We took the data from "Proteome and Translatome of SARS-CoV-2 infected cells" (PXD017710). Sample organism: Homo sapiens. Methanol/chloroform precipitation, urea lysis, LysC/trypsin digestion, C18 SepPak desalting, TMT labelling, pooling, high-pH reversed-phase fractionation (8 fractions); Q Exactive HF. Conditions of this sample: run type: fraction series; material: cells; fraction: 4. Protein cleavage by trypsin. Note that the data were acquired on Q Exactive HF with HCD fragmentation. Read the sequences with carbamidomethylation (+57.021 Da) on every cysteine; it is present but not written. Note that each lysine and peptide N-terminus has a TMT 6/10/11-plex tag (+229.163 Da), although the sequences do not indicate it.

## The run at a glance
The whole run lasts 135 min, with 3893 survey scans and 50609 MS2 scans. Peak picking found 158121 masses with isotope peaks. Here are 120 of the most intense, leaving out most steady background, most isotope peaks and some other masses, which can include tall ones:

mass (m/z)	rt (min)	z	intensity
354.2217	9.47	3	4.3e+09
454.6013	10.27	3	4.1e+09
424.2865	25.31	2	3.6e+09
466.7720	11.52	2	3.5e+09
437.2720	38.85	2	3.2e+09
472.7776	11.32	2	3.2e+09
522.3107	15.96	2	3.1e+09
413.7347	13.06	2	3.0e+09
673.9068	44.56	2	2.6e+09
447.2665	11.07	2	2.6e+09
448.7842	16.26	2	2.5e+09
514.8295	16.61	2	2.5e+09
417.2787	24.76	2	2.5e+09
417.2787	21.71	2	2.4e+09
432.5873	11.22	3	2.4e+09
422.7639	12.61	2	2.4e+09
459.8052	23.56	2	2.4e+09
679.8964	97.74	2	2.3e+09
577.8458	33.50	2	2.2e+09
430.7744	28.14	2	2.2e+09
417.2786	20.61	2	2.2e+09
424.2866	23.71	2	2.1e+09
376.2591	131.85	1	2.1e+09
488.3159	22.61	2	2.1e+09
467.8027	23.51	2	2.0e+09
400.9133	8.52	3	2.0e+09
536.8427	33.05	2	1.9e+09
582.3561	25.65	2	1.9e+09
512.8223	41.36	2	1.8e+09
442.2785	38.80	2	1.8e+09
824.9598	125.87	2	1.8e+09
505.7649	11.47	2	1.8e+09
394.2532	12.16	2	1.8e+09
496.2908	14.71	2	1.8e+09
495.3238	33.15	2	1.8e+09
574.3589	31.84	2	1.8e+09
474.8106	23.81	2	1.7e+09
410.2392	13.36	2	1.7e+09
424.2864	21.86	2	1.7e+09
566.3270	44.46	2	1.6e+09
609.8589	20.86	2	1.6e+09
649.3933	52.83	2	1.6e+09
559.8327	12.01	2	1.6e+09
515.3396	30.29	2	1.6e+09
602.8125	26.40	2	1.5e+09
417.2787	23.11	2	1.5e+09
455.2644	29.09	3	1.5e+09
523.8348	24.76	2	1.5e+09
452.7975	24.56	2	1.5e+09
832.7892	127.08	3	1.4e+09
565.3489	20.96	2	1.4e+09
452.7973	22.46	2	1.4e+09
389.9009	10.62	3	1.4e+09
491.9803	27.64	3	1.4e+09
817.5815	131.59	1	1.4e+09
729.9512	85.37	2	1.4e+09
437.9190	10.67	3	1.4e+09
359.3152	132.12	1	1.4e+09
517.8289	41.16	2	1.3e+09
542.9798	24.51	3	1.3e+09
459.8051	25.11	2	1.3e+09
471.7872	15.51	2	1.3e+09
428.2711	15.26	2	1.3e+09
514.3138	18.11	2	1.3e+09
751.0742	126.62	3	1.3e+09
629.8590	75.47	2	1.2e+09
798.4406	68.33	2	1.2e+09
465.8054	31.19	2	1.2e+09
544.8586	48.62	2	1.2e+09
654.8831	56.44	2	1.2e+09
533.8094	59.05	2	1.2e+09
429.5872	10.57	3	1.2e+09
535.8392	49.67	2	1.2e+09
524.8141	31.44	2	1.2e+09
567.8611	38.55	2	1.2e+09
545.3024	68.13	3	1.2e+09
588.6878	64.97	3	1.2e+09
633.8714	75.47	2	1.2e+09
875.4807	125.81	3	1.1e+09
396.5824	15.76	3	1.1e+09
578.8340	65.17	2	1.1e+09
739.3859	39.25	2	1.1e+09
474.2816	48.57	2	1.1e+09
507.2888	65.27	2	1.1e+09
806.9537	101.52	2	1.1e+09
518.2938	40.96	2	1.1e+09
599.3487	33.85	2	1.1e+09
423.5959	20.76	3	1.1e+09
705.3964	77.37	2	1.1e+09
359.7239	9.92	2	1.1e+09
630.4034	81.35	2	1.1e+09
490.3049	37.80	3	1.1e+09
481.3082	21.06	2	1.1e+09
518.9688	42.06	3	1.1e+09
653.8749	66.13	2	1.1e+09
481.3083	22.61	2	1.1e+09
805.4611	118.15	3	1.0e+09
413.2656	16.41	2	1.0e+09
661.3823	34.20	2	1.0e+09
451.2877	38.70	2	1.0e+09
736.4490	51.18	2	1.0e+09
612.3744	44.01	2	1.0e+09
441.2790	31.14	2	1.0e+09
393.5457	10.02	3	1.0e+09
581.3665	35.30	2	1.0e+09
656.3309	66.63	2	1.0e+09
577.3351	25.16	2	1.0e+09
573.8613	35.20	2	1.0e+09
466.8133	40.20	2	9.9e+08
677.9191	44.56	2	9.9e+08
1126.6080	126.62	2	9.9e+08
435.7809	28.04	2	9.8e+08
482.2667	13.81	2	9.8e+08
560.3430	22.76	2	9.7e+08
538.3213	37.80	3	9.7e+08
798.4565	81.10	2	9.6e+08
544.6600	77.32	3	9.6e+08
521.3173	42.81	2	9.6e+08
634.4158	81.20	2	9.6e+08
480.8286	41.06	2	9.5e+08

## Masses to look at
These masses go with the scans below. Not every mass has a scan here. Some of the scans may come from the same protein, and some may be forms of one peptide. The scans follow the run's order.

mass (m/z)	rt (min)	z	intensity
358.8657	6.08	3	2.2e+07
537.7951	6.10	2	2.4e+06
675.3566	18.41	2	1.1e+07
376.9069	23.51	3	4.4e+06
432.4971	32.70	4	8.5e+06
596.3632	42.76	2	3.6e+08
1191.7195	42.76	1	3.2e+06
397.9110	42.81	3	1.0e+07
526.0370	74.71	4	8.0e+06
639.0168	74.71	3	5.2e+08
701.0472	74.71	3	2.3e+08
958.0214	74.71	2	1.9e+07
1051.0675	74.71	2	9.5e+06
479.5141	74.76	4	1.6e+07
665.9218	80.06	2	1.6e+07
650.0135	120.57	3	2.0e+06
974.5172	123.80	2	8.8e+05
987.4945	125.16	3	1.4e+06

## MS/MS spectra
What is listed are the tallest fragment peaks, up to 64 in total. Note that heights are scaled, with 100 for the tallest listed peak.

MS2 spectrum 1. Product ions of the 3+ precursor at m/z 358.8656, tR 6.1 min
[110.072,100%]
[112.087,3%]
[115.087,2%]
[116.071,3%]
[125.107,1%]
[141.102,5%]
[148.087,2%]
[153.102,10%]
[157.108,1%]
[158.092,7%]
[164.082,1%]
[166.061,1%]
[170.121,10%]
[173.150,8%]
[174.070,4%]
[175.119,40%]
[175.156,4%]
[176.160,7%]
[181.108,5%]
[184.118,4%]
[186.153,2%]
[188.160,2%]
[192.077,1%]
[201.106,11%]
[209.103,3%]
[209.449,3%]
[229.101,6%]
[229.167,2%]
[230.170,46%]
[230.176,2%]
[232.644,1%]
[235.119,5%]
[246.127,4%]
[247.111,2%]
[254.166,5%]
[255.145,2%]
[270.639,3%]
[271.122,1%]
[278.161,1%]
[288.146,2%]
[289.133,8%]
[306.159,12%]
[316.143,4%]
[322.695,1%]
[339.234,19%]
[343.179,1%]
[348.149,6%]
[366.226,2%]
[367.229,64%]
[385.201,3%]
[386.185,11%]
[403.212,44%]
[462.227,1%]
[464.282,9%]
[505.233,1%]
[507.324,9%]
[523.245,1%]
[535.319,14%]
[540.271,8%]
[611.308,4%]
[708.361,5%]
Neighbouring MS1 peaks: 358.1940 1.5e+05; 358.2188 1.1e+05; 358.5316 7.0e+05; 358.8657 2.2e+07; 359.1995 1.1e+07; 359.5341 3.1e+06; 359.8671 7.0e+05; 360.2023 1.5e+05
Likeliest peptide: HPAHPMR
Match probability: 99%
Source protein: Plectin (PLEC, Q15149)
Assignments:
[110.072,100%] [immonium H]
[112.087,3%] [immonium R-17]
[115.087,2%] [n/a]
[116.071,3%] [n/a]
[125.107,1%] [n/a]
[141.102,5%] [n/a]
[148.087,2%] [n/a]
[153.102,10%] [n/a]
[157.108,1%] [y1-18]
[158.092,7%] [y1-17]
[164.082,1%] [n/a]
[166.061,1%] [n/a]
[170.121,10%] [n/a]
[173.150,8%] [n/a]
[174.070,4%] [n/a]
[175.119,40%] [y1]
[175.156,4%] [n/a]
[176.160,7%] [n/a]
[181.108,5%] [internal AH-28]
[184.118,4%] [b1^2]
[186.153,2%] [n/a]
[188.160,2%] [n/a]
[192.077,1%] [n/a]
[201.106,11%] [internal PM-28]
[209.103,3%] [internal AH]
[209.449,3%] [n/a]
[229.101,6%] [internal PM]
[229.167,2%] [n/a]
[230.170,46%] [cleaved tag]
[230.176,2%] [n/a]
[232.644,1%] [b2^2]
[235.119,5%] [internal HP]
[246.127,4%] [n/a]
[247.111,2%] [n/a]
[254.166,5%] [n/a]
[255.145,2%] [n/a]
[270.639,3%] [y4^2]
[271.122,1%] [n/a]
[278.161,1%] [n/a]
[288.146,2%] [n/a]
[289.133,8%] [y2-17]
[306.159,12%] [y2]
[316.143,4%] [n/a]
[322.695,1%] [n/a]
[339.234,19%] [a1]
[343.179,1%] [n/a]
[348.149,6%] [n/a]
[366.226,2%] [n/a]
[367.229,64%] [b1]
[385.201,3%] [y3-18]
[386.185,11%] [y3-17]
[403.212,44%] [y3]
[462.227,1%] [n/a]
[464.282,9%] [b2]
[505.233,1%] [n/a]
[507.324,9%] [a3]
[523.245,1%] [y4-17]
[535.319,14%] [b3]
[540.271,8%] [y4]
[611.308,4%] [y5]
[708.361,5%] [y6]

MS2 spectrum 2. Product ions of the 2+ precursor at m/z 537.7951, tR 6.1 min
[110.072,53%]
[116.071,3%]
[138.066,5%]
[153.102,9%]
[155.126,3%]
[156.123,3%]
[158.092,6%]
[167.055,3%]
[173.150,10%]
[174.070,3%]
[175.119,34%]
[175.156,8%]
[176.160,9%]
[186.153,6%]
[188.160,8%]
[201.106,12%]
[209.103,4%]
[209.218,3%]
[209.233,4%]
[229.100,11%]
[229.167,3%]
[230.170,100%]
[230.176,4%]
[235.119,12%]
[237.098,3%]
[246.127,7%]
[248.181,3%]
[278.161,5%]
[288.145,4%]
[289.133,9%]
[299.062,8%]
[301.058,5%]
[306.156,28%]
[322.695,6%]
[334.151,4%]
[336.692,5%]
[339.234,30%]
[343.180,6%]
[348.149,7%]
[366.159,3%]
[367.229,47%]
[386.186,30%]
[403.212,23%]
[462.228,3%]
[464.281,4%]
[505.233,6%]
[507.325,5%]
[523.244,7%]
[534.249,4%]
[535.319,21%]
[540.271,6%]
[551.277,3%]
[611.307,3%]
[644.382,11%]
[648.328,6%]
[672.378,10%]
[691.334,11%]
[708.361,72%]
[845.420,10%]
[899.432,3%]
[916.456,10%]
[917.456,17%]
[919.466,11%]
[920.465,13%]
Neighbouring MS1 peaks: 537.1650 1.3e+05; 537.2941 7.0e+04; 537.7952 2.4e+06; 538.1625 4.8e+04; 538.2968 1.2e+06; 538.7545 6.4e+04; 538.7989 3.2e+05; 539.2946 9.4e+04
Same neutral mass as scan 1, at another charge and at about the same time. Shared peaks include that scan's b2, b3, y1, y2, y3, y4, y5 and y6.
Likeliest peptide: HPAHPMR
Match probability: 99%
Source protein: Plectin (PLEC, Q15149)
Assignments:
[110.072,53%] [immonium H]
[116.071,3%] [n/a]
[138.066,5%] [n/a]
[153.102,9%] [n/a]
[155.126,3%] [n/a]
[156.123,3%] [n/a]
[158.092,6%] [y1-17]
[167.055,3%] [n/a]
[173.150,10%] [n/a]
[174.070,3%] [n/a]
[175.119,34%] [y1]
[175.156,8%] [n/a]
[176.160,9%] [n/a]
[186.153,6%] [n/a]
[188.160,8%] [n/a]
[201.106,12%] [internal PM-28]
[209.103,4%] [internal AH]
[209.218,3%] [n/a]
[209.233,4%] [n/a]
[229.100,11%] [internal PM]
[229.167,3%] [n/a]
[230.170,100%] [cleaved tag]
[230.176,4%] [n/a]
[235.119,12%] [internal HP]
[237.098,3%] [n/a]
[246.127,7%] [n/a]
[248.181,3%] [n/a]
[278.161,5%] [n/a]
[288.145,4%] [n/a]
[289.133,9%] [y2-17]
[299.062,8%] [n/a]
[301.058,5%] [n/a]
[306.156,28%] [y2]
[322.695,6%] [n/a]
[334.151,4%] [n/a]
[336.692,5%] [b4^2]
[339.234,30%] [a1]
[343.180,6%] [n/a]
[348.149,7%] [n/a]
[366.159,3%] [internal HPM]
[367.229,47%] [b1]
[386.186,30%] [y3-17]
[403.212,23%] [y3]
[462.228,3%] [n/a]
[464.281,4%] [b2]
[505.233,6%] [n/a]
[507.325,5%] [a3]
[523.244,7%] [y4-17]
[534.249,4%] [internal PAHPM]
[535.319,21%] [b3]
[540.271,6%] [y4]
[551.277,3%] [n/a]
[611.307,3%] [y5]
[644.382,11%] [a4]
[648.328,6%] [n/a]
[672.378,10%] [b4]
[691.334,11%] [y6-17]
[708.361,72%] [y6]
[845.420,10%] [n/a]
[899.432,3%] [n/a]
[916.456,10%] [n/a]
[917.456,17%] [n/a]
[919.466,11%] [n/a]
[920.465,13%] [n/a]

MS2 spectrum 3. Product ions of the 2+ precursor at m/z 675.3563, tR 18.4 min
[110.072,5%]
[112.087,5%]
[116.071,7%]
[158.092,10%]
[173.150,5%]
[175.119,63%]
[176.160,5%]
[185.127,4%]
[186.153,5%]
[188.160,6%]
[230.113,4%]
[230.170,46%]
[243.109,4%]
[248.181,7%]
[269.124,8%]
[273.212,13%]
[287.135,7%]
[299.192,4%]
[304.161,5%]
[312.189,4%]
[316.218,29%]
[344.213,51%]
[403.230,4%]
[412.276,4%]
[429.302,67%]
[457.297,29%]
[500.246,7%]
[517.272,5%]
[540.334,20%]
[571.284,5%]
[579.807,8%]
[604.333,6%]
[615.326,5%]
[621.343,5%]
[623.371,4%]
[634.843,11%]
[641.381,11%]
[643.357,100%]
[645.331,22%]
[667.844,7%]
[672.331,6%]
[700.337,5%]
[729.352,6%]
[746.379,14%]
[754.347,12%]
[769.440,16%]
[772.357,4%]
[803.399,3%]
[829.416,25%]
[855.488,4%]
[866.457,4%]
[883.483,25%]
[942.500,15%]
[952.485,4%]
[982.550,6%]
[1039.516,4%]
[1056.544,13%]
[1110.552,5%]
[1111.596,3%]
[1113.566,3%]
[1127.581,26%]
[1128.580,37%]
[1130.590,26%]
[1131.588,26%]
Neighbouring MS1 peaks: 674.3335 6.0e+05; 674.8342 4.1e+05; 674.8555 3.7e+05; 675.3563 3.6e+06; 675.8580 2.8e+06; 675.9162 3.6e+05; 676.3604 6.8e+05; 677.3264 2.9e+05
Likeliest peptide: NIM(ox)TQNVER
Match probability: 99%
Source protein: Vesicle-associated membrane protein 8 (VAMP8, Q9BV40)
Assignments:
[110.072,5%] [n/a]
[112.087,5%] [immonium R-17]
[116.071,7%] [n/a]
[158.092,10%] [y1-17]
[173.150,5%] [n/a]
[175.119,63%] [y1]
[176.160,5%] [n/a]
[185.127,4%] [n/a]
[186.153,5%] [n/a]
[188.160,6%] [n/a]
[230.113,4%] [n/a]
[230.170,46%] [cleaved tag]
[243.109,4%] [n/a]
[248.181,7%] [n/a]
[269.124,8%] [n/a]
[273.212,13%] [n/a]
[287.135,7%] [y2-17]
[299.192,4%] [n/a]
[304.161,5%] [y2]
[312.189,4%] [n/a]
[316.218,29%] [a1]
[344.213,51%] [b1]
[403.230,4%] [y3]
[412.276,4%] [n/a]
[429.302,67%] [a2]
[457.297,29%] [b2]
[500.246,7%] [y4-17]
[517.272,5%] [y4]
[540.334,20%] [b3-64]
[571.284,5%] [n/a]
[579.807,8%] [n/a]
[604.333,6%] [b3]
[615.326,5%] [n/a]
[621.343,5%] [n/a]
[623.371,4%] [n/a]
[634.843,11%] [n/a]
[641.381,11%] [b4-64]
[643.357,100%] [p-64^2]
[645.331,22%] [y5]
[667.844,7%] [n/a]
[672.331,6%] [n/a]
[700.337,5%] [n/a]
[729.352,6%] [y6-17]
[746.379,14%] [y6]
[754.347,12%] [n/a]
[769.440,16%] [b5-64]
[772.357,4%] [n/a]
[803.399,3%] [n/a]
[829.416,25%] [y7-64]
[855.488,4%] [n/a]
[866.457,4%] [n/a]
[883.483,25%] [b6-64]
[942.500,15%] [y8-64]
[952.485,4%] [n/a]
[982.550,6%] [b7-64]
[1039.516,4%] [n/a]
[1056.544,13%] [n/a]
[1110.552,5%] [n/a]
[1111.596,3%] [b8-64]
[1113.566,3%] [n/a]
[1127.581,26%] [n/a]
[1128.580,37%] [n/a]
[1130.590,26%] [n/a]
[1131.588,26%] [n/a]

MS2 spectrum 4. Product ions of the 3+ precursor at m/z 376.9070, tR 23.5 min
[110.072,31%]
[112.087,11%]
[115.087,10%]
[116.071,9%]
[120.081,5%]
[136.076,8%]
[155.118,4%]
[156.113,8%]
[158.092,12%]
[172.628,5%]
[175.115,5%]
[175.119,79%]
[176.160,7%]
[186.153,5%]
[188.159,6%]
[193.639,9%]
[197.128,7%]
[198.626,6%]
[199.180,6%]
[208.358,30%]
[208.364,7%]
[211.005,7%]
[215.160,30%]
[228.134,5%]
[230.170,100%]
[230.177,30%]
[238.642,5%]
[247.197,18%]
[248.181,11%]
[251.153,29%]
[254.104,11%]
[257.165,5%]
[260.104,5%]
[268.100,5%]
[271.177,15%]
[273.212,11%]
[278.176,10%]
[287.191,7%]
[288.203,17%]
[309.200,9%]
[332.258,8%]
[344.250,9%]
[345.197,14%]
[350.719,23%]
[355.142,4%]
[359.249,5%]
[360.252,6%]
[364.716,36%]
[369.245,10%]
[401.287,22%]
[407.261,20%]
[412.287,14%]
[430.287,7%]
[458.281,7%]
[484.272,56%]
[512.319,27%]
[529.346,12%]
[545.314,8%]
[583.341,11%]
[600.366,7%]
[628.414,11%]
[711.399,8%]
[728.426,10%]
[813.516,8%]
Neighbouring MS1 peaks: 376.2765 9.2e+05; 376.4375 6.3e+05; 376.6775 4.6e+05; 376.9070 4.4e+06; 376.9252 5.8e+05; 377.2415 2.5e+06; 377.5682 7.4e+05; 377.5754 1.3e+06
Likeliest peptide: RDVQLIR
Match probability: 99%
Source protein: Plectin (PLEC, Q15149)
Assignments:
[110.072,31%] [n/a]
[112.087,11%] [immonium R-17]
[115.087,10%] [n/a]
[116.071,9%] [n/a]
[120.081,5%] [n/a]
[136.076,8%] [n/a]
[155.118,4%] [n/a]
[156.113,8%] [n/a]
[158.092,12%] [y1-17]
[172.628,5%] [n/a]
[175.115,5%] [n/a]
[175.119,79%] [y1]
[176.160,7%] [n/a]
[186.153,5%] [n/a]
[188.159,6%] [n/a]
[193.639,9%] [b1^2]
[197.128,7%] [n/a]
[198.626,6%] [n/a]
[199.180,6%] [n/a]
[208.358,30%] [n/a]
[208.364,7%] [n/a]
[211.005,7%] [n/a]
[215.160,30%] [n/a]
[228.134,5%] [n/a]
[230.170,100%] [cleaved tag]
[230.177,30%] [n/a]
[238.642,5%] [n/a]
[247.197,18%] [n/a]
[248.181,11%] [n/a]
[251.153,29%] [b2^2]
[254.104,11%] [n/a]
[257.165,5%] [n/a]
[260.104,5%] [n/a]
[268.100,5%] [n/a]
[271.177,15%] [y2-17]
[273.212,11%] [n/a]
[278.176,10%] [n/a]
[287.191,7%] [n/a]
[288.203,17%] [y2]
[309.200,9%] [n/a]
[332.258,8%] [n/a]
[344.250,9%] [n/a]
[345.197,14%] [n/a]
[350.719,23%] [n/a]
[355.142,4%] [n/a]
[359.249,5%] [n/a]
[360.252,6%] [n/a]
[364.716,36%] [b4^2]
[369.245,10%] [n/a]
[401.287,22%] [y3]
[407.261,20%] [n/a]
[412.287,14%] [n/a]
[430.287,7%] [n/a]
[458.281,7%] [n/a]
[484.272,56%] [b2-17]
[512.319,27%] [y4-17]
[529.346,12%] [y4]
[545.314,8%] [n/a]
[583.341,11%] [b3-17]
[600.366,7%] [b3]
[628.414,11%] [y5]
[711.399,8%] [b4-17]
[728.426,10%] [b4]
[813.516,8%] [n/a]

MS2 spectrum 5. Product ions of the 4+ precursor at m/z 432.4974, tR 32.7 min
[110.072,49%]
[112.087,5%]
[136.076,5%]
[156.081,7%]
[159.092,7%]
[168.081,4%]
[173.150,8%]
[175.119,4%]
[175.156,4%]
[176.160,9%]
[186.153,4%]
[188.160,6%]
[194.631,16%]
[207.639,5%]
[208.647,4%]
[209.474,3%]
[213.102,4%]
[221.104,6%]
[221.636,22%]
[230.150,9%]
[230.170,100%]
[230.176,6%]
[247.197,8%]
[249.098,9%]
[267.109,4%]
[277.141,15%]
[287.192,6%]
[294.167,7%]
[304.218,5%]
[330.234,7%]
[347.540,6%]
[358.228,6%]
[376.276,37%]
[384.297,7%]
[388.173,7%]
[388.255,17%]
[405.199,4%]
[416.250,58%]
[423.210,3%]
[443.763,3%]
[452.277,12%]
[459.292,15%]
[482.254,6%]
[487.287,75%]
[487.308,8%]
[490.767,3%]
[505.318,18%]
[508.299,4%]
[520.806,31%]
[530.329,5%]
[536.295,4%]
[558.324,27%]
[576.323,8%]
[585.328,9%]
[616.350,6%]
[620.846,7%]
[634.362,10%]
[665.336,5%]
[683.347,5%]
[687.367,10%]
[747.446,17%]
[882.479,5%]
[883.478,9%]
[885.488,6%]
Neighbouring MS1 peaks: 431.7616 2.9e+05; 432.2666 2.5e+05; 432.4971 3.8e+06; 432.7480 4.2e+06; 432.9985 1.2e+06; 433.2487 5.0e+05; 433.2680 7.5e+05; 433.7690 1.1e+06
Likeliest peptide: WAAEHRLEEK
Match probability: 99%
Source protein: Coronin-2A (CORO2A, Q92828)
Assignments:
[110.072,49%] [immonium H]
[112.087,5%] [immonium R-17]
[136.076,5%] [n/a]
[156.081,7%] [n/a]
[159.092,7%] [immonium W]
[168.081,4%] [n/a]
[173.150,8%] [n/a]
[175.119,4%] [n/a]
[175.156,4%] [n/a]
[176.160,9%] [n/a]
[186.153,4%] [n/a]
[188.160,6%] [n/a]
[194.631,16%] [n/a]
[207.639,5%] [n/a]
[208.647,4%] [n/a]
[209.474,3%] [n/a]
[213.102,4%] [n/a]
[221.104,6%] [n/a]
[221.636,22%] [n/a]
[230.150,9%] [n/a]
[230.170,100%] [cleaved tag]
[230.176,6%] [n/a]
[247.197,8%] [n/a]
[249.098,9%] [internal EH-18]
[267.109,4%] [internal EH]
[277.141,15%] [n/a]
[287.192,6%] [n/a]
[294.167,7%] [internal HR]
[304.218,5%] [n/a]
[330.234,7%] [n/a]
[347.540,6%] [y6^3]
[358.228,6%] [n/a]
[376.276,37%] [y1]
[384.297,7%] [n/a]
[388.173,7%] [n/a]
[388.255,17%] [a1]
[405.199,4%] [internal EHR-18]
[416.250,58%] [b1]
[423.210,3%] [internal EHR]
[443.763,3%] [y5-17^2]
[452.277,12%] [y5^2]
[459.292,15%] [a2]
[482.254,6%] [b6-17^2]
[487.287,75%] [b2]
[487.308,8%] [y2-18]
[490.767,3%] [b6^2]
[505.318,18%] [y2]
[508.299,4%] [n/a]
[520.806,31%] [y6^2]
[530.329,5%] [a3]
[536.295,4%] [internal EHRL]
[558.324,27%] [b3]
[576.323,8%] [y7-18^2]
[585.328,9%] [y7^2]
[616.350,6%] [y3-18]
[620.846,7%] [y8^2]
[634.362,10%] [y3]
[665.336,5%] [n/a]
[683.347,5%] [n/a]
[687.367,10%] [b4]
[747.446,17%] [y4]
[882.479,5%] [n/a]
[883.478,9%] [n/a]
[885.488,6%] [n/a]

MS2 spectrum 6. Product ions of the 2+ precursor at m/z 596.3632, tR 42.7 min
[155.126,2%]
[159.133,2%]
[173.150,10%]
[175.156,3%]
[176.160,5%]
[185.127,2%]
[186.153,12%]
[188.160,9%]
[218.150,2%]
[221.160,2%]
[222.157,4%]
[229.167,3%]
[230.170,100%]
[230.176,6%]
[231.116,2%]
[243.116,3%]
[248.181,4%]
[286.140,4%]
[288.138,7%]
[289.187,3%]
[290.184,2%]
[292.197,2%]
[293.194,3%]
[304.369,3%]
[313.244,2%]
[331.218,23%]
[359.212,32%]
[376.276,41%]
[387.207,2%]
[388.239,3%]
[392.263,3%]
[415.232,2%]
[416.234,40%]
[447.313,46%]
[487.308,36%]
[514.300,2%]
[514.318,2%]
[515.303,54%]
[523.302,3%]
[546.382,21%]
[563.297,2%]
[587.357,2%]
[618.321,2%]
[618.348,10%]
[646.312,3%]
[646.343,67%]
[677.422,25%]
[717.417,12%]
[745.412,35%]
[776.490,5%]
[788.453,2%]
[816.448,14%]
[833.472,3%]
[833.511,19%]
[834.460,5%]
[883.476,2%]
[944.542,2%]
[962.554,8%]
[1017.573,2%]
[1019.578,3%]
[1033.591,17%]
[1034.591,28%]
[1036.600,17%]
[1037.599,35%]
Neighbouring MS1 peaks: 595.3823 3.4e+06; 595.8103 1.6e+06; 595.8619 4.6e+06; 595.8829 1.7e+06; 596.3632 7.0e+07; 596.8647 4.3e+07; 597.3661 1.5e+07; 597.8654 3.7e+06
Likeliest peptide: EGVMVAK
Match probability: 99%
Source protein: Plectin (PLEC, Q15149) (or a close relative)
Assignments:
[155.126,2%] [n/a]
[159.133,2%] [n/a]
[173.150,10%] [n/a]
[175.156,3%] [n/a]
[176.160,5%] [n/a]
[185.127,2%] [n/a]
[186.153,12%] [n/a]
[188.160,9%] [n/a]
[218.150,2%] [n/a]
[221.160,2%] [n/a]
[222.157,4%] [n/a]
[229.167,3%] [n/a]
[230.170,100%] [cleaved tag]
[230.176,6%] [n/a]
[231.116,2%] [internal VM]
[243.116,3%] [n/a]
[248.181,4%] [n/a]
[286.140,4%] [n/a]
[288.138,7%] [internal GVM]
[289.187,3%] [n/a]
[290.184,2%] [n/a]
[292.197,2%] [n/a]
[293.194,3%] [n/a]
[304.369,3%] [n/a]
[313.244,2%] [n/a]
[331.218,23%] [a1]
[359.212,32%] [b1]
[376.276,41%] [y1]
[387.207,2%] [internal GVMV]
[388.239,3%] [a2]
[392.263,3%] [n/a]
[415.232,2%] [n/a]
[416.234,40%] [b2]
[447.313,46%] [y2]
[487.308,36%] [a3]
[514.300,2%] [n/a]
[514.318,2%] [n/a]
[515.303,54%] [b3]
[523.302,3%] [n/a]
[546.382,21%] [y3]
[563.297,2%] [n/a]
[587.357,2%] [p-18^2]
[618.321,2%] [n/a]
[618.348,10%] [a4]
[646.312,3%] [n/a]
[646.343,67%] [b4]
[677.422,25%] [y4]
[717.417,12%] [a5]
[745.412,35%] [b5]
[776.490,5%] [y5]
[788.453,2%] [a6]
[816.448,14%] [b6]
[833.472,3%] [n/a]
[833.511,19%] [y6]
[834.460,5%] [n/a]
[883.476,2%] [n/a]
[944.542,2%] [n/a]
[962.554,8%] [n/a]
[1017.573,2%] [n/a]
[1019.578,3%] [n/a]
[1033.591,17%] [n/a]
[1034.591,28%] [n/a]
[1036.600,17%] [n/a]
[1037.599,35%] [n/a]

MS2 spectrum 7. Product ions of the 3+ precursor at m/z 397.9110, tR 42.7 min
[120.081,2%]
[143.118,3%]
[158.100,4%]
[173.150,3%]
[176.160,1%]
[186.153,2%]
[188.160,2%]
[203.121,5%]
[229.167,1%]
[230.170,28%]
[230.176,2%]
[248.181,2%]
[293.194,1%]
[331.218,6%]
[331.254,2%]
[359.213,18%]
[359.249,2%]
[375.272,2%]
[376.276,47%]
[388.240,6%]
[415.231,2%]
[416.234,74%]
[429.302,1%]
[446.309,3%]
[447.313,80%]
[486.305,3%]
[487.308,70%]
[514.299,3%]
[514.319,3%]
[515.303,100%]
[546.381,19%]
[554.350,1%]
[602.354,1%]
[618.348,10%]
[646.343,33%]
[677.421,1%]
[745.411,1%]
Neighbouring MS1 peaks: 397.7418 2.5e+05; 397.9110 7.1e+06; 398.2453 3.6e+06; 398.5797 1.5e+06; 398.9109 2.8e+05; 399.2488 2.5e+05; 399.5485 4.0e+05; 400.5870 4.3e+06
The same neutral mass as scan 6, at another charge and at about the same time. Recurring here: scan 6's b2, b3, b4, b5, y1, y2, y3 and y4.
Likeliest peptide: EGVMVAK
Match probability: 99%
Source protein: Plectin (PLEC, Q15149) (or a close relative)
Assignments:
[120.081,2%] [n/a]
[143.118,3%] [n/a]
[158.100,4%] [n/a]
[173.150,3%] [n/a]
[176.160,1%] [n/a]
[186.153,2%] [n/a]
[188.160,2%] [n/a]
[203.121,5%] [n/a]
[229.167,1%] [n/a]
[230.170,28%] [cleaved tag]
[230.176,2%] [n/a]
[248.181,2%] [n/a]
[293.194,1%] [n/a]
[331.218,6%] [a1]
[331.254,2%] [n/a]
[359.213,18%] [b1]
[359.249,2%] [y1-17]
[375.272,2%] [n/a]
[376.276,47%] [y1]
[388.240,6%] [a2]
[415.231,2%] [n/a]
[416.234,74%] [b2]
[429.302,1%] [y2-18]
[446.309,3%] [n/a]
[447.313,80%] [y2]
[486.305,3%] [n/a]
[487.308,70%] [a3]
[514.299,3%] [n/a]
[514.319,3%] [n/a]
[515.303,100%] [b3]
[546.381,19%] [y3]
[554.350,1%] [n/a]
[602.354,1%] [n/a]
[618.348,10%] [a4]
[646.343,33%] [b4]
[677.421,1%] [y4]
[745.411,1%] [b5]

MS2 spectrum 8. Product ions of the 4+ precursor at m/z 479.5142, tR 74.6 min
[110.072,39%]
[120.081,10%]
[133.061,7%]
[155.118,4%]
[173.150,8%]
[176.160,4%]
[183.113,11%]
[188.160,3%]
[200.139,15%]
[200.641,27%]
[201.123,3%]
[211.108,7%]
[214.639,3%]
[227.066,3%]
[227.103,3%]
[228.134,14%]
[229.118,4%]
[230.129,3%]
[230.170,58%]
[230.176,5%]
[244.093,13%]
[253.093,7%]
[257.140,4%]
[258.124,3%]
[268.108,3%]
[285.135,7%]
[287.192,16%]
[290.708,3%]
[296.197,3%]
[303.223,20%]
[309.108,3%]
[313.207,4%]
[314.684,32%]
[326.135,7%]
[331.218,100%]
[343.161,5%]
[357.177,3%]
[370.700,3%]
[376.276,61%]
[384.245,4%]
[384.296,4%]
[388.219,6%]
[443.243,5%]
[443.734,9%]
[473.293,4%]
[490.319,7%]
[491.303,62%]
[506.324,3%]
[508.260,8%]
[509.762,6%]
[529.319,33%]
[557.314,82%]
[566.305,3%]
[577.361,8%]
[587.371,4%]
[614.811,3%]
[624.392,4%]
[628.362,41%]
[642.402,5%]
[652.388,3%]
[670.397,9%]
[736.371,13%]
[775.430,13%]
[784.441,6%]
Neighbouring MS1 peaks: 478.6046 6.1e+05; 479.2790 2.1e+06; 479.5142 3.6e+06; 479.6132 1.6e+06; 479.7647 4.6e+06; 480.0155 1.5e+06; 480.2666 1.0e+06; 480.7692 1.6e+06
Likeliest peptide: TPELNLDQFHDK
Match probability: 99%
Source protein: Calnexin (CANX, P27824)
Assignments:
[110.072,39%] [immonium H]
[120.081,10%] [immonium F]
[133.061,7%] [n/a]
[155.118,4%] [n/a]
[173.150,8%] [n/a]
[176.160,4%] [n/a]
[183.113,11%] [n/a]
[188.160,3%] [n/a]
[200.139,15%] [internal LN-28]
[200.641,27%] [n/a]
[201.123,3%] [internal LD-28]
[211.108,7%] [n/a]
[214.639,3%] [n/a]
[227.066,3%] [n/a]
[227.103,3%] [internal PE]
[228.134,14%] [internal LN]
[229.118,4%] [internal LD]
[230.129,3%] [n/a]
[230.170,58%] [cleaved tag]
[230.176,5%] [n/a]
[244.093,13%] [internal DQ]
[253.093,7%] [internal HD]
[257.140,4%] [internal FH-28]
[258.124,3%] [n/a]
[268.108,3%] [n/a]
[285.135,7%] [internal FH]
[287.192,16%] [n/a]
[290.708,3%] [n/a]
[296.197,3%] [n/a]
[303.223,20%] [a1]
[309.108,3%] [n/a]
[313.207,4%] [n/a]
[314.684,32%] [y3^2]
[326.135,7%] [n/a]
[331.218,100%] [b1]
[343.161,5%] [internal NLD]
[357.177,3%] [internal ELN]
[370.700,3%] [n/a]
[376.276,61%] [y1]
[384.245,4%] [n/a]
[384.296,4%] [n/a]
[388.219,6%] [y4^2]
[443.243,5%] [y5-18^2]
[443.734,9%] [y5-17^2]
[473.293,4%] [y2-18]
[490.319,7%] [n/a]
[491.303,62%] [y2]
[506.324,3%] [n/a]
[508.260,8%] [n/a]
[509.762,6%] [y6^2]
[529.319,33%] [a3]
[557.314,82%] [b3]
[566.305,3%] [y7^2]
[577.361,8%] [n/a]
[587.371,4%] [n/a]
[614.811,3%] [y8-17^2]
[624.392,4%] [n/a]
[628.362,41%] [y3]
[642.402,5%] [a4]
[652.388,3%] [b4-18]
[670.397,9%] [b4]
[736.371,13%] [n/a]
[775.430,13%] [y4]
[784.441,6%] [b5]

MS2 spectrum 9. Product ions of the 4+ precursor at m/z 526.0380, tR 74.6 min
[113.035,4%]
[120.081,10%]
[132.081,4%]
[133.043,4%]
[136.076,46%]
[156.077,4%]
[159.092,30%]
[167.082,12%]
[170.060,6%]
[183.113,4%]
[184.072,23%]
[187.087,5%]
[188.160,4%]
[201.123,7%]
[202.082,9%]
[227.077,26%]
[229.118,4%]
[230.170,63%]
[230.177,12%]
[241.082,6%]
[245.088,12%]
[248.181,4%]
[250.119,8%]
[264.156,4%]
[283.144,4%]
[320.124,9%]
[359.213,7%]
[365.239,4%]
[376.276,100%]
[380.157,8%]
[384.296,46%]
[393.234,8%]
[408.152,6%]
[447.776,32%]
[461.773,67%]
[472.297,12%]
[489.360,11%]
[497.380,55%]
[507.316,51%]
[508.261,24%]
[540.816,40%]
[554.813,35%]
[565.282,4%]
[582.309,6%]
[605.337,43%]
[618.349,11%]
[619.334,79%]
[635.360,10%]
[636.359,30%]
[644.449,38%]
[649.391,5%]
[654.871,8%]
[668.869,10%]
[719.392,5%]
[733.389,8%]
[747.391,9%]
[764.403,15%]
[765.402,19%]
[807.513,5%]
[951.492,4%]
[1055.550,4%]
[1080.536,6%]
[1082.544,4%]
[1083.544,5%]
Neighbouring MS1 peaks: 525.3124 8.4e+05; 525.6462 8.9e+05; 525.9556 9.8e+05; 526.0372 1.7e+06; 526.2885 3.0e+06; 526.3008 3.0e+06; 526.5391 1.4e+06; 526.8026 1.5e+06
Likeliest peptide: YDGKWEVEEMK
Match probability: 99%
Source protein: Calnexin (CANX, P27824)
Assignments:
[113.035,4%] [n/a]
[120.081,10%] [n/a]
[132.081,4%] [n/a]
[133.043,4%] [n/a]
[136.076,46%] [immonium Y]
[156.077,4%] [n/a]
[159.092,30%] [immonium W]
[167.082,12%] [n/a]
[170.060,6%] [n/a]
[183.113,4%] [n/a]
[184.072,23%] [n/a]
[187.087,5%] [n/a]
[188.160,4%] [n/a]
[201.123,7%] [internal EV-28]
[202.082,9%] [n/a]
[227.077,26%] [n/a]
[229.118,4%] [internal EV]
[230.170,63%] [cleaved tag]
[230.177,12%] [n/a]
[241.082,6%] [n/a]
[245.088,12%] [n/a]
[248.181,4%] [n/a]
[250.119,8%] [n/a]
[264.156,4%] [n/a]
[283.144,4%] [n/a]
[320.124,9%] [n/a]
[359.213,7%] [n/a]
[365.239,4%] [a1]
[376.276,100%] [y1]
[380.157,8%] [n/a]
[384.296,46%] [n/a]
[393.234,8%] [b1]
[408.152,6%] [n/a]
[447.776,32%] [n/a]
[461.773,67%] [b4^2]
[472.297,12%] [n/a]
[489.360,11%] [n/a]
[497.380,55%] [n/a]
[507.316,51%] [y2]
[508.261,24%] [b2]
[540.816,40%] [n/a]
[554.813,35%] [b5^2]
[565.282,4%] [b3]
[582.309,6%] [n/a]
[605.337,43%] [n/a]
[618.349,11%] [y3-18]
[619.334,79%] [b6^2]
[635.360,10%] [n/a]
[636.359,30%] [y3]
[644.449,38%] [n/a]
[649.391,5%] [n/a]
[654.871,8%] [n/a]
[668.869,10%] [b7^2]
[719.392,5%] [n/a]
[733.389,8%] [b8^2]
[747.391,9%] [y4-18]
[764.403,15%] [n/a]
[765.402,19%] [y4]
[807.513,5%] [n/a]
[951.492,4%] [n/a]
[1055.550,4%] [n/a]
[1080.536,6%] [n/a]
[1082.544,4%] [n/a]
[1083.544,5%] [n/a]

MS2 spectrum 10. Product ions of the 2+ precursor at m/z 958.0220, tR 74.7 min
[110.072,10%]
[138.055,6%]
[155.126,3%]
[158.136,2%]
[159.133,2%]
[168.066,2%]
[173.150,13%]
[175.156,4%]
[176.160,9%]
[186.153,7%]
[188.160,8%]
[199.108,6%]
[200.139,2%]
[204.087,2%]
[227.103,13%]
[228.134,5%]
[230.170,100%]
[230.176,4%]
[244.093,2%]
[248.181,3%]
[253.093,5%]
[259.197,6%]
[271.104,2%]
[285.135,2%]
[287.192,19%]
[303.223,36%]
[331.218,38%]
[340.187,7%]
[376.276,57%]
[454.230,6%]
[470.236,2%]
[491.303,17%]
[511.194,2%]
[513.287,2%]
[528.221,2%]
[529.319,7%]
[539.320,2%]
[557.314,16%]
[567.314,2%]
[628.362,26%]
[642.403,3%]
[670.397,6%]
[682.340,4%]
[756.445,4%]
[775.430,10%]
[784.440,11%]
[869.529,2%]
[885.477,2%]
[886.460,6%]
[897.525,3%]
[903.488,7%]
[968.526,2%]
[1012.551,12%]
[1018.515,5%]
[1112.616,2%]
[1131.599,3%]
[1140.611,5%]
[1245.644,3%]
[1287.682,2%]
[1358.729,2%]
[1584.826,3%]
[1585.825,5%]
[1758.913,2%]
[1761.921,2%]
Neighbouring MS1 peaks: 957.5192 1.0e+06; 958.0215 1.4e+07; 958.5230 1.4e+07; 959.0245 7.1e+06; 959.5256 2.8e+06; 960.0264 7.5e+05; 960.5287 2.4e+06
The same neutral mass as scan 8, at another charge and at about the same time. The peaks in common include scan 8's b1, b3, b4, b5, y1, y2, y3 and y4.
Likeliest peptide: TPELNLDQFHDK
Match probability: 99%
Source protein: Calnexin (CANX, P27824)
Assignments:
[110.072,10%] [immonium H]
[138.055,6%] [n/a]
[155.126,3%] [n/a]
[158.136,2%] [n/a]
[159.133,2%] [n/a]
[168.066,2%] [n/a]
[173.150,13%] [n/a]
[175.156,4%] [n/a]
[176.160,9%] [n/a]
[186.153,7%] [n/a]
[188.160,8%] [n/a]
[199.108,6%] [internal PE-28]
[200.139,2%] [internal LN-28]
[204.087,2%] [n/a]
[227.103,13%] [internal PE]
[228.134,5%] [internal LN]
[230.170,100%] [cleaved tag]
[230.176,4%] [n/a]
[244.093,2%] [internal DQ]
[248.181,3%] [n/a]
[253.093,5%] [internal HD]
[259.197,6%] [n/a]
[271.104,2%] [n/a]
[285.135,2%] [internal FH]
[287.192,19%] [n/a]
[303.223,36%] [a1]
[331.218,38%] [b1]
[340.187,7%] [internal PEL]
[376.276,57%] [y1]
[454.230,6%] [internal PELN]
[470.236,2%] [n/a]
[491.303,17%] [y2]
[511.194,2%] [n/a]
[513.287,2%] [n/a]
[528.221,2%] [internal DQFH]
[529.319,7%] [a3]
[539.320,2%] [n/a]
[557.314,16%] [b3]
[567.314,2%] [internal PELNL]
[628.362,26%] [y3]
[642.403,3%] [a4]
[670.397,6%] [b4]
[682.340,4%] [internal PELNLD]
[756.445,4%] [a5]
[775.430,10%] [y4]
[784.440,11%] [b5]
[869.529,2%] [a6]
[885.477,2%] [y5-18]
[886.460,6%] [y5-17]
[897.525,3%] [b6]
[903.488,7%] [y5]
[968.526,2%] [n/a]
[1012.551,12%] [b7]
[1018.515,5%] [y6]
[1112.616,2%] [a8]
[1131.599,3%] [y7]
[1140.611,5%] [b8]
[1245.644,3%] [y8]
[1287.682,2%] [b9]
[1358.729,2%] [y9]
[1584.826,3%] [y11]
[1585.825,5%] [y11 13C]
[1758.913,2%] [n/a]
[1761.921,2%] [n/a]

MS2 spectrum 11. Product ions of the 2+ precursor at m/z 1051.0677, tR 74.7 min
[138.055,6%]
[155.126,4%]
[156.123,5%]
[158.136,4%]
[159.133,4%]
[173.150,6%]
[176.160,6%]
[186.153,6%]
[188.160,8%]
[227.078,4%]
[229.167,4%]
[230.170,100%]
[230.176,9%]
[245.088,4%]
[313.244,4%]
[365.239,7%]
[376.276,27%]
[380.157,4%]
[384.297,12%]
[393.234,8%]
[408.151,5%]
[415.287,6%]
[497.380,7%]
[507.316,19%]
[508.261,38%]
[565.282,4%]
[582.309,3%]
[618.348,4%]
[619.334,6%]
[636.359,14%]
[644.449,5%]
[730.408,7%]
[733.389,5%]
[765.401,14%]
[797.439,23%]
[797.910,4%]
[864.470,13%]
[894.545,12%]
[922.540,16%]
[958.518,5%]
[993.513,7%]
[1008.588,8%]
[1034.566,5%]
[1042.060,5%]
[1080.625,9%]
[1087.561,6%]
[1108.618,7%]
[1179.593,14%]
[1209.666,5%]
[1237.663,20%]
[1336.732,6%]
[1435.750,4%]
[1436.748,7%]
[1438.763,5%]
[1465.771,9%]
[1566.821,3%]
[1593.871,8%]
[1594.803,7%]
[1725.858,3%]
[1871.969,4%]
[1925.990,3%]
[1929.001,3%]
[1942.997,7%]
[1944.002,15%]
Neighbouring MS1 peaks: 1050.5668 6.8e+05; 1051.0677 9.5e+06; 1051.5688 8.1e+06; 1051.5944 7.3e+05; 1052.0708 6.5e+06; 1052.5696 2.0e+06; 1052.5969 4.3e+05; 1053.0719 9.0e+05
The same neutral mass as scan 9, in a different charge state and at about the same time. Shared peaks include scan 9's b2, b3, b6^2, b8^2, y1, y2, y3 and y4.
Likeliest peptide: YDGKWEVEEMK
Match probability: 99%
Source protein: Calnexin (CANX, P27824)
Assignments:
[138.055,6%] [n/a]
[155.126,4%] [n/a]
[156.123,5%] [n/a]
[158.136,4%] [n/a]
[159.133,4%] [n/a]
[173.150,6%] [n/a]
[176.160,6%] [n/a]
[186.153,6%] [n/a]
[188.160,8%] [n/a]
[227.078,4%] [n/a]
[229.167,4%] [n/a]
[230.170,100%] [cleaved tag]
[230.176,9%] [n/a]
[245.088,4%] [n/a]
[313.244,4%] [n/a]
[365.239,7%] [a1]
[376.276,27%] [y1]
[380.157,4%] [n/a]
[384.297,12%] [n/a]
[393.234,8%] [b1]
[408.151,5%] [n/a]
[415.287,6%] [internal GK]
[497.380,7%] [n/a]
[507.316,19%] [y2]
[508.261,38%] [b2]
[565.282,4%] [b3]
[582.309,3%] [n/a]
[618.348,4%] [y3-18]
[619.334,6%] [b6^2]
[636.359,14%] [y3]
[644.449,5%] [n/a]
[730.408,7%] [internal GKWE]
[733.389,5%] [b8^2]
[765.401,14%] [y4]
[797.439,23%] [y9^2]
[797.910,4%] [b9^2]
[864.470,13%] [y5]
[894.545,12%] [a4]
[922.540,16%] [b4]
[958.518,5%] [n/a]
[993.513,7%] [y6]
[1008.588,8%] [n/a]
[1034.566,5%] [n/a]
[1042.060,5%] [p-18^2]
[1080.625,9%] [a5]
[1087.561,6%] [n/a]
[1108.618,7%] [b5]
[1179.593,14%] [y7]
[1209.666,5%] [a6]
[1237.663,20%] [b6]
[1336.732,6%] [b7]
[1435.750,4%] [n/a]
[1436.748,7%] [n/a]
[1438.763,5%] [n/a]
[1465.771,9%] [b8]
[1566.821,3%] [a9]
[1593.871,8%] [y9]
[1594.803,7%] [b9]
[1725.858,3%] [b10]
[1871.969,4%] [n/a]
[1925.990,3%] [n/a]
[1929.001,3%] [n/a]
[1942.997,7%] [n/a]
[1944.002,15%] [n/a]

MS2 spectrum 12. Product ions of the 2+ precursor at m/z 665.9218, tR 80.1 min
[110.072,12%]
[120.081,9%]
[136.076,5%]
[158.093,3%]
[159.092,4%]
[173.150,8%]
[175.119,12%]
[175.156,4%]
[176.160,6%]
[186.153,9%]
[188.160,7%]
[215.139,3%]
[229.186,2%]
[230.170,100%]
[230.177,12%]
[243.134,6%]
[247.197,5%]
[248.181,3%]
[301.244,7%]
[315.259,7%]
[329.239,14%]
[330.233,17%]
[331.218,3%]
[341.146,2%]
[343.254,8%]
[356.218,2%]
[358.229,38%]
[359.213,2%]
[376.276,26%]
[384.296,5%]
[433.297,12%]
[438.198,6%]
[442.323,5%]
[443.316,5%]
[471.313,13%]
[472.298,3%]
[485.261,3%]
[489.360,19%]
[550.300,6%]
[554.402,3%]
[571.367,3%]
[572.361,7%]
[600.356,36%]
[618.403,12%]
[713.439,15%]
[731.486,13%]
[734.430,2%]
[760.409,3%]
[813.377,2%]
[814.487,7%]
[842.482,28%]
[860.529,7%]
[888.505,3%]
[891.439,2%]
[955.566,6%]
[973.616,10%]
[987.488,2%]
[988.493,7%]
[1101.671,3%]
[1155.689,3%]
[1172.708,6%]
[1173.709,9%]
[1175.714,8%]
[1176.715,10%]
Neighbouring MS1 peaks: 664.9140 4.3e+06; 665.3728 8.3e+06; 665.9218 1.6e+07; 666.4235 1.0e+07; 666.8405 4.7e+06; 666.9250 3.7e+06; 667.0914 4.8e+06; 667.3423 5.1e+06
Likeliest peptide: QLELEIK
Match probability: 95%
Also possible: QLELELK, 5%
Leucine and isoleucine cannot be told apart here.
Source protein: Coronin-2A (CORO2A, Q92828) (or a close relative)
Assignments for the first candidate:
[110.072,12%] [n/a]
[120.081,9%] [n/a]
[136.076,5%] [n/a]
[158.093,3%] [n/a]
[159.092,4%] [n/a]
[173.150,8%] [n/a]
[175.119,12%] [n/a]
[175.156,4%] [n/a]
[176.160,6%] [n/a]
[186.153,9%] [n/a]
[188.160,7%] [n/a]
[215.139,3%] [internal LE-28]
[229.186,2%] [n/a]
[230.170,100%] [cleaved tag]
[230.177,12%] [n/a]
[243.134,6%] [internal LE]
[247.197,5%] [n/a]
[248.181,3%] [n/a]
[301.244,7%] [n/a]
[315.259,7%] [n/a]
[329.239,14%] [n/a]
[330.233,17%] [a1]
[331.218,3%] [n/a]
[341.146,2%] [n/a]
[343.254,8%] [n/a]
[356.218,2%] [internal LEL]
[358.229,38%] [b1]
[359.213,2%] [n/a]
[376.276,26%] [y1]
[384.296,5%] [n/a]
[433.297,12%] [n/a]
[438.198,6%] [n/a]
[442.323,5%] [n/a]
[443.316,5%] [a2]
[471.313,13%] [b2]
[472.298,3%] [n/a]
[485.261,3%] [internal LELE]
[489.360,19%] [y2]
[550.300,6%] [n/a]
[554.402,3%] [n/a]
[571.367,3%] [n/a]
[572.361,7%] [a3]
[600.356,36%] [b3]
[618.403,12%] [y3]
[713.439,15%] [b4]
[731.486,13%] [y4]
[734.430,2%] [n/a]
[760.409,3%] [n/a]
[813.377,2%] [n/a]
[814.487,7%] [a5]
[842.482,28%] [b5]
[860.529,7%] [y5]
[888.505,3%] [n/a]
[891.439,2%] [n/a]
[955.566,6%] [b6]
[973.616,10%] [y6]
[987.488,2%] [n/a]
[988.493,7%] [n/a]
[1101.671,3%] [n/a]
[1155.689,3%] [n/a]
[1172.708,6%] [n/a]
[1173.709,9%] [n/a]
[1175.714,8%] [n/a]
[1176.715,10%] [n/a]

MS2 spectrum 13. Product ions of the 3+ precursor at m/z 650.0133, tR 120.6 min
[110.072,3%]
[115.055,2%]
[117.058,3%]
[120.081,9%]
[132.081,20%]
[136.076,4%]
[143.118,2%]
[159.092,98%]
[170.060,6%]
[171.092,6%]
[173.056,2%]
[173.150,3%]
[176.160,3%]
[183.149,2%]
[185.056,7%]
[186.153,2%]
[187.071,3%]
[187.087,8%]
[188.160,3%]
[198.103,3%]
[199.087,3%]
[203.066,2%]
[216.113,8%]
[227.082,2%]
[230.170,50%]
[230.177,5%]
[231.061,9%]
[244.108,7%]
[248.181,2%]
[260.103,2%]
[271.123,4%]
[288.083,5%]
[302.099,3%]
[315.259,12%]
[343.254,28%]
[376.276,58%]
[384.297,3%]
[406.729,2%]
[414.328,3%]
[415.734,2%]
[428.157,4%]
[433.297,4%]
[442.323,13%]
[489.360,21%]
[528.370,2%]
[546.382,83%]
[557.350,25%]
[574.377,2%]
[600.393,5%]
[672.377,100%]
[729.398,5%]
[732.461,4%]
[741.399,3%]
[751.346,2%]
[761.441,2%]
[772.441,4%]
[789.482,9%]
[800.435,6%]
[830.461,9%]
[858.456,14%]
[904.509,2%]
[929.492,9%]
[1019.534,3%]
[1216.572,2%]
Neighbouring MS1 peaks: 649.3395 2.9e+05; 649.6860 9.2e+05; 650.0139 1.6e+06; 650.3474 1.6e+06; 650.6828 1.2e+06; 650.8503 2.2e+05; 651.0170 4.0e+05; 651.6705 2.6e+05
Likeliest peptide: IVDDWAN(deam)DGWGLK
Match probability: 99%
Source protein: Calnexin (CANX, P27824)
Assignments:
[110.072,3%] [n/a]
[115.055,2%] [n/a]
[117.058,3%] [n/a]
[120.081,9%] [n/a]
[132.081,20%] [n/a]
[136.076,4%] [n/a]
[143.118,2%] [n/a]
[159.092,98%] [immonium W]
[170.060,6%] [n/a]
[171.092,6%] [n/a]
[173.056,2%] [internal DG]
[173.150,3%] [n/a]
[176.160,3%] [n/a]
[183.149,2%] [n/a]
[185.056,7%] [n/a]
[186.153,2%] [n/a]
[187.071,3%] [internal AN(deam)]
[187.087,8%] [n/a]
[188.160,3%] [n/a]
[198.103,3%] [n/a]
[199.087,3%] [n/a]
[203.066,2%] [internal DD-28]
[216.113,8%] [internal GW-28]
[227.082,2%] [n/a]
[230.170,50%] [cleaved tag]
[230.177,5%] [n/a]
[231.061,9%] [internal DD]
[244.108,7%] [internal GW]
[248.181,2%] [n/a]
[260.103,2%] [n/a]
[271.123,4%] [n/a]
[288.083,5%] [internal N(deam)DG]
[302.099,3%] [internal AN(deam)D]
[315.259,12%] [a1]
[343.254,28%] [b1]
[376.276,58%] [y1]
[384.297,3%] [n/a]
[406.729,2%] [n/a]
[414.328,3%] [a2]
[415.734,2%] [n/a]
[428.157,4%] [n/a]
[433.297,4%] [n/a]
[442.323,13%] [b2]
[489.360,21%] [y2]
[528.370,2%] [y3-18]
[546.382,83%] [y3]
[557.350,25%] [b3]
[574.377,2%] [n/a]
[600.393,5%] [n/a]
[672.377,100%] [b4]
[729.398,5%] [n/a]
[732.461,4%] [y4]
[741.399,3%] [n/a]
[751.346,2%] [n/a]
[761.441,2%] [n/a]
[772.441,4%] [n/a]
[789.482,9%] [y5]
[800.435,6%] [n/a]
[830.461,9%] [a5]
[858.456,14%] [b5]
[904.509,2%] [y6]
[929.492,9%] [b6]
[1019.534,3%] [y7]
[1216.572,2%] [b9]

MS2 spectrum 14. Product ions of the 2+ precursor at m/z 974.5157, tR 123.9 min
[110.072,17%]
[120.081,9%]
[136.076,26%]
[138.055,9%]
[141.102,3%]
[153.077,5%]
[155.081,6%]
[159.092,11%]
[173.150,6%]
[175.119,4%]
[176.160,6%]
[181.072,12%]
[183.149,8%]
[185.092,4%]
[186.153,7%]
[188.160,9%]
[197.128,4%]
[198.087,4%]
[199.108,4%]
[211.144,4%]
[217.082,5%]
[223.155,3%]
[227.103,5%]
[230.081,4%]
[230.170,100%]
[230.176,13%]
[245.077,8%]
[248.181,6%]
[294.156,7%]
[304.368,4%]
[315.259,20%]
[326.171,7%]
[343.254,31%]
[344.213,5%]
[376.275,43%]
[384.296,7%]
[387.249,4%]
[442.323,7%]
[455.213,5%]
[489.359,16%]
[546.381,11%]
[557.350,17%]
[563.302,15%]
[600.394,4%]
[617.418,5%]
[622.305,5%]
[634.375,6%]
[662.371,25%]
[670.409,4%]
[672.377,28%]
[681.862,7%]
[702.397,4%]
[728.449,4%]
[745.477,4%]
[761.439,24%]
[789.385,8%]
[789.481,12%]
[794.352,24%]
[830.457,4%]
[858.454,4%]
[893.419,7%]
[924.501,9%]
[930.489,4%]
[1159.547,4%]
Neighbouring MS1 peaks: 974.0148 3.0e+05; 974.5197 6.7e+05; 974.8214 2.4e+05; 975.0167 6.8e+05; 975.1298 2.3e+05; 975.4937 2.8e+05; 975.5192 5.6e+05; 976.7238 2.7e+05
The same neutral mass as scan 13, in a different charge state, but 3 min later. Shared peaks include scan 13's b2, b3, b4, b5, y1, y2, y3 and y5.
Likeliest peptide: IVDDWAN(deam)DGWGLK
Match probability: 70%
Also possible: anything else, 30%
Source protein: Calnexin (CANX, P27824), if the peptide is right
Assignments:
[110.072,17%] [n/a]
[120.081,9%] [n/a]
[136.076,26%] [n/a]
[138.055,9%] [n/a]
[141.102,3%] [n/a]
[153.077,5%] [n/a]
[155.081,6%] [n/a]
[159.092,11%] [immonium W]
[173.150,6%] [n/a]
[175.119,4%] [n/a]
[176.160,6%] [n/a]
[181.072,12%] [n/a]
[183.149,8%] [n/a]
[185.092,4%] [n/a]
[186.153,7%] [n/a]
[188.160,9%] [n/a]
[197.128,4%] [n/a]
[198.087,4%] [n/a]
[199.108,4%] [n/a]
[211.144,4%] [n/a]
[217.082,5%] [n/a]
[223.155,3%] [n/a]
[227.103,5%] [n/a]
[230.081,4%] [n/a]
[230.170,100%] [cleaved tag]
[230.176,13%] [n/a]
[245.077,8%] [n/a]
[248.181,6%] [n/a]
[294.156,7%] [n/a]
[304.368,4%] [n/a]
[315.259,20%] [a1]
[326.171,7%] [n/a]
[343.254,31%] [b1]
[344.213,5%] [n/a]
[376.275,43%] [y1]
[384.296,7%] [n/a]
[387.249,4%] [n/a]
[442.323,7%] [b2]
[455.213,5%] [n/a]
[489.359,16%] [y2]
[546.381,11%] [y3]
[557.350,17%] [b3]
[563.302,15%] [n/a]
[600.394,4%] [n/a]
[617.418,5%] [n/a]
[622.305,5%] [n/a]
[634.375,6%] [n/a]
[662.371,25%] [n/a]
[670.409,4%] [n/a]
[672.377,28%] [b4]
[681.862,7%] [n/a]
[702.397,4%] [n/a]
[728.449,4%] [n/a]
[745.477,4%] [n/a]
[761.439,24%] [n/a]
[789.385,8%] [n/a]
[789.481,12%] [y5]
[794.352,24%] [n/a]
[830.457,4%] [a5]
[858.454,4%] [b5]
[893.419,7%] [n/a]
[924.501,9%] [n/a]
[930.489,4%] [n/a]
[1159.547,4%] [b8]

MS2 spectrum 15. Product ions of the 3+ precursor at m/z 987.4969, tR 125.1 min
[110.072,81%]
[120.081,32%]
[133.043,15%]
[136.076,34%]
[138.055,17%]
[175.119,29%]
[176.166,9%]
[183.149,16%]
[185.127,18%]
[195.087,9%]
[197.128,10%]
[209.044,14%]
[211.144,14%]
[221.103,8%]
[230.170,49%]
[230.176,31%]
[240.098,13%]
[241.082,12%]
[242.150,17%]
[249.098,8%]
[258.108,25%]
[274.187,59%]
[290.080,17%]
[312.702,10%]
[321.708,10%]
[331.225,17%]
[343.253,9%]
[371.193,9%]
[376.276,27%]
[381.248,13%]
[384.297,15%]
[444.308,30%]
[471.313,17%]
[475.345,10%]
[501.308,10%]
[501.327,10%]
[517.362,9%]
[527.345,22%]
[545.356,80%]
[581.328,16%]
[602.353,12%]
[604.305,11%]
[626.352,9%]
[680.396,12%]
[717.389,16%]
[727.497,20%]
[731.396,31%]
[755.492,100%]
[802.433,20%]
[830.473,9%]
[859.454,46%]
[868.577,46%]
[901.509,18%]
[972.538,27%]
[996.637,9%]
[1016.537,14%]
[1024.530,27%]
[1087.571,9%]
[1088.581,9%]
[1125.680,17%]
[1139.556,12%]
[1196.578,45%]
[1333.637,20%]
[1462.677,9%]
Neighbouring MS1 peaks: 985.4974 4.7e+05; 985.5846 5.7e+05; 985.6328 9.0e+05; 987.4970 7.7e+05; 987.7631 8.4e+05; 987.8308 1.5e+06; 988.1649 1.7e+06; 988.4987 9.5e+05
Likeliest peptide: LQMEAGLCEEQLNQADALLQSDVR
Match probability: 99%
Source protein: Plectin (PLEC, Q15149)
Assignments:
[110.072,81%] [n/a]
[120.081,32%] [n/a]
[133.043,15%] [immonium C(cam)]
[136.076,34%] [n/a]
[138.055,17%] [n/a]
[175.119,29%] [y1]
[176.166,9%] [n/a]
[183.149,16%] [n/a]
[185.127,18%] [n/a]
[195.087,9%] [n/a]
[197.128,10%] [n/a]
[209.044,14%] [n/a]
[211.144,14%] [n/a]
[221.103,8%] [n/a]
[230.170,49%] [cleaved tag]
[230.176,31%] [n/a]
[240.098,13%] [internal EAG-18]
[241.082,12%] [n/a]
[242.150,17%] [internal AGL]
[249.098,8%] [n/a]
[258.108,25%] [internal EAG]
[274.187,59%] [y2]
[290.080,17%] [n/a]
[312.702,10%] [n/a]
[321.708,10%] [n/a]
[331.225,17%] [n/a]
[343.253,9%] [b1]
[371.193,9%] [internal EQL]
[376.276,27%] [n/a]
[381.248,13%] [n/a]
[384.297,15%] [n/a]
[444.308,30%] [n/a]
[471.313,17%] [b2]
[475.345,10%] [n/a]
[501.308,10%] [n/a]
[501.327,10%] [n/a]
[517.362,9%] [n/a]
[527.345,22%] [n/a]
[545.356,80%] [n/a]
[581.328,16%] [n/a]
[602.353,12%] [b3]
[604.305,11%] [y5]
[626.352,9%] [n/a]
[680.396,12%] [n/a]
[717.389,16%] [y6]
[727.497,20%] [n/a]
[731.396,31%] [b4]
[755.492,100%] [n/a]
[802.433,20%] [b5]
[830.473,9%] [y7]
[859.454,46%] [b6]
[868.577,46%] [n/a]
[901.509,18%] [y8]
[972.538,27%] [b7]
[996.637,9%] [n/a]
[1016.537,14%] [y9]
[1024.530,27%] [n/a]
[1087.571,9%] [y10]
[1088.581,9%] [y10 13C]
[1125.680,17%] [n/a]
[1139.556,12%] [n/a]
[1196.578,45%] [n/a]
[1333.637,20%] [n/a]
[1462.677,9%] [n/a]

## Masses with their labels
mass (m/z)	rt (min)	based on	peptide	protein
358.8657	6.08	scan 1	HPAHPMR	PLEC
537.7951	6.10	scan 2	HPAHPMR	PLEC
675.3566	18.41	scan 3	NIM(ox)TQNVER	VAMP8
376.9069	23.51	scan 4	RDVQLIR	PLEC
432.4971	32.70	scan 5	WAAEHRLEEK	CORO2A
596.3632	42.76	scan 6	EGVMVAK	PLEC (or a close relative)
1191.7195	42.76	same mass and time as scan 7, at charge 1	EGVMVAK	PLEC (or a close relative)
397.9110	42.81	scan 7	EGVMVAK	PLEC (or a close relative)
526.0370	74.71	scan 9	YDGKWEVEEMK	CANX
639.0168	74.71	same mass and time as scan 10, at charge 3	TPELNLDQFHDK	CANX
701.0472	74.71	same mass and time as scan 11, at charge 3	YDGKWEVEEMK	CANX
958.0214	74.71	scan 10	TPELNLDQFHDK	CANX
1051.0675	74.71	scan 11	YDGKWEVEEMK	CANX
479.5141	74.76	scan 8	TPELNLDQFHDK	CANX
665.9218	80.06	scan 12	QLELEIK	CORO2A (or a close relative)
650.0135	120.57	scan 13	IVDDWAN(deam)DGWGLK	CANX
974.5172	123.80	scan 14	IVDDWAN(deam)DGWGLK (uncertain)	CANX, if the peptide is right
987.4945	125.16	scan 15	LQMEAGLCEEQLNQADALLQSDVR	PLEC

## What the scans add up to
- Scans 1, 2, 4, 6, 7 and 15: 4 peptides of Plectin (PLEC, Q15149). These scans cover residues 22-28, 538-561, 935-941 and 1038-1044 of its 4684 residues. 1 of the peptides could also come from a close relative.
- Scans 5 and 12: 2 peptides of Coronin-2A (CORO2A, Q92828). These scans cover residues 452-461 and 510-516 of its 525 residues. 1 of the peptides could also come from a close relative.
- Scans 8, 9, 10, 11 and 13: 3 peptides of Calnexin (CANX, P27824). These scans cover residues 100-110, 171-182 and 446-458 of its 592 residues. Scan 14 may belong here too.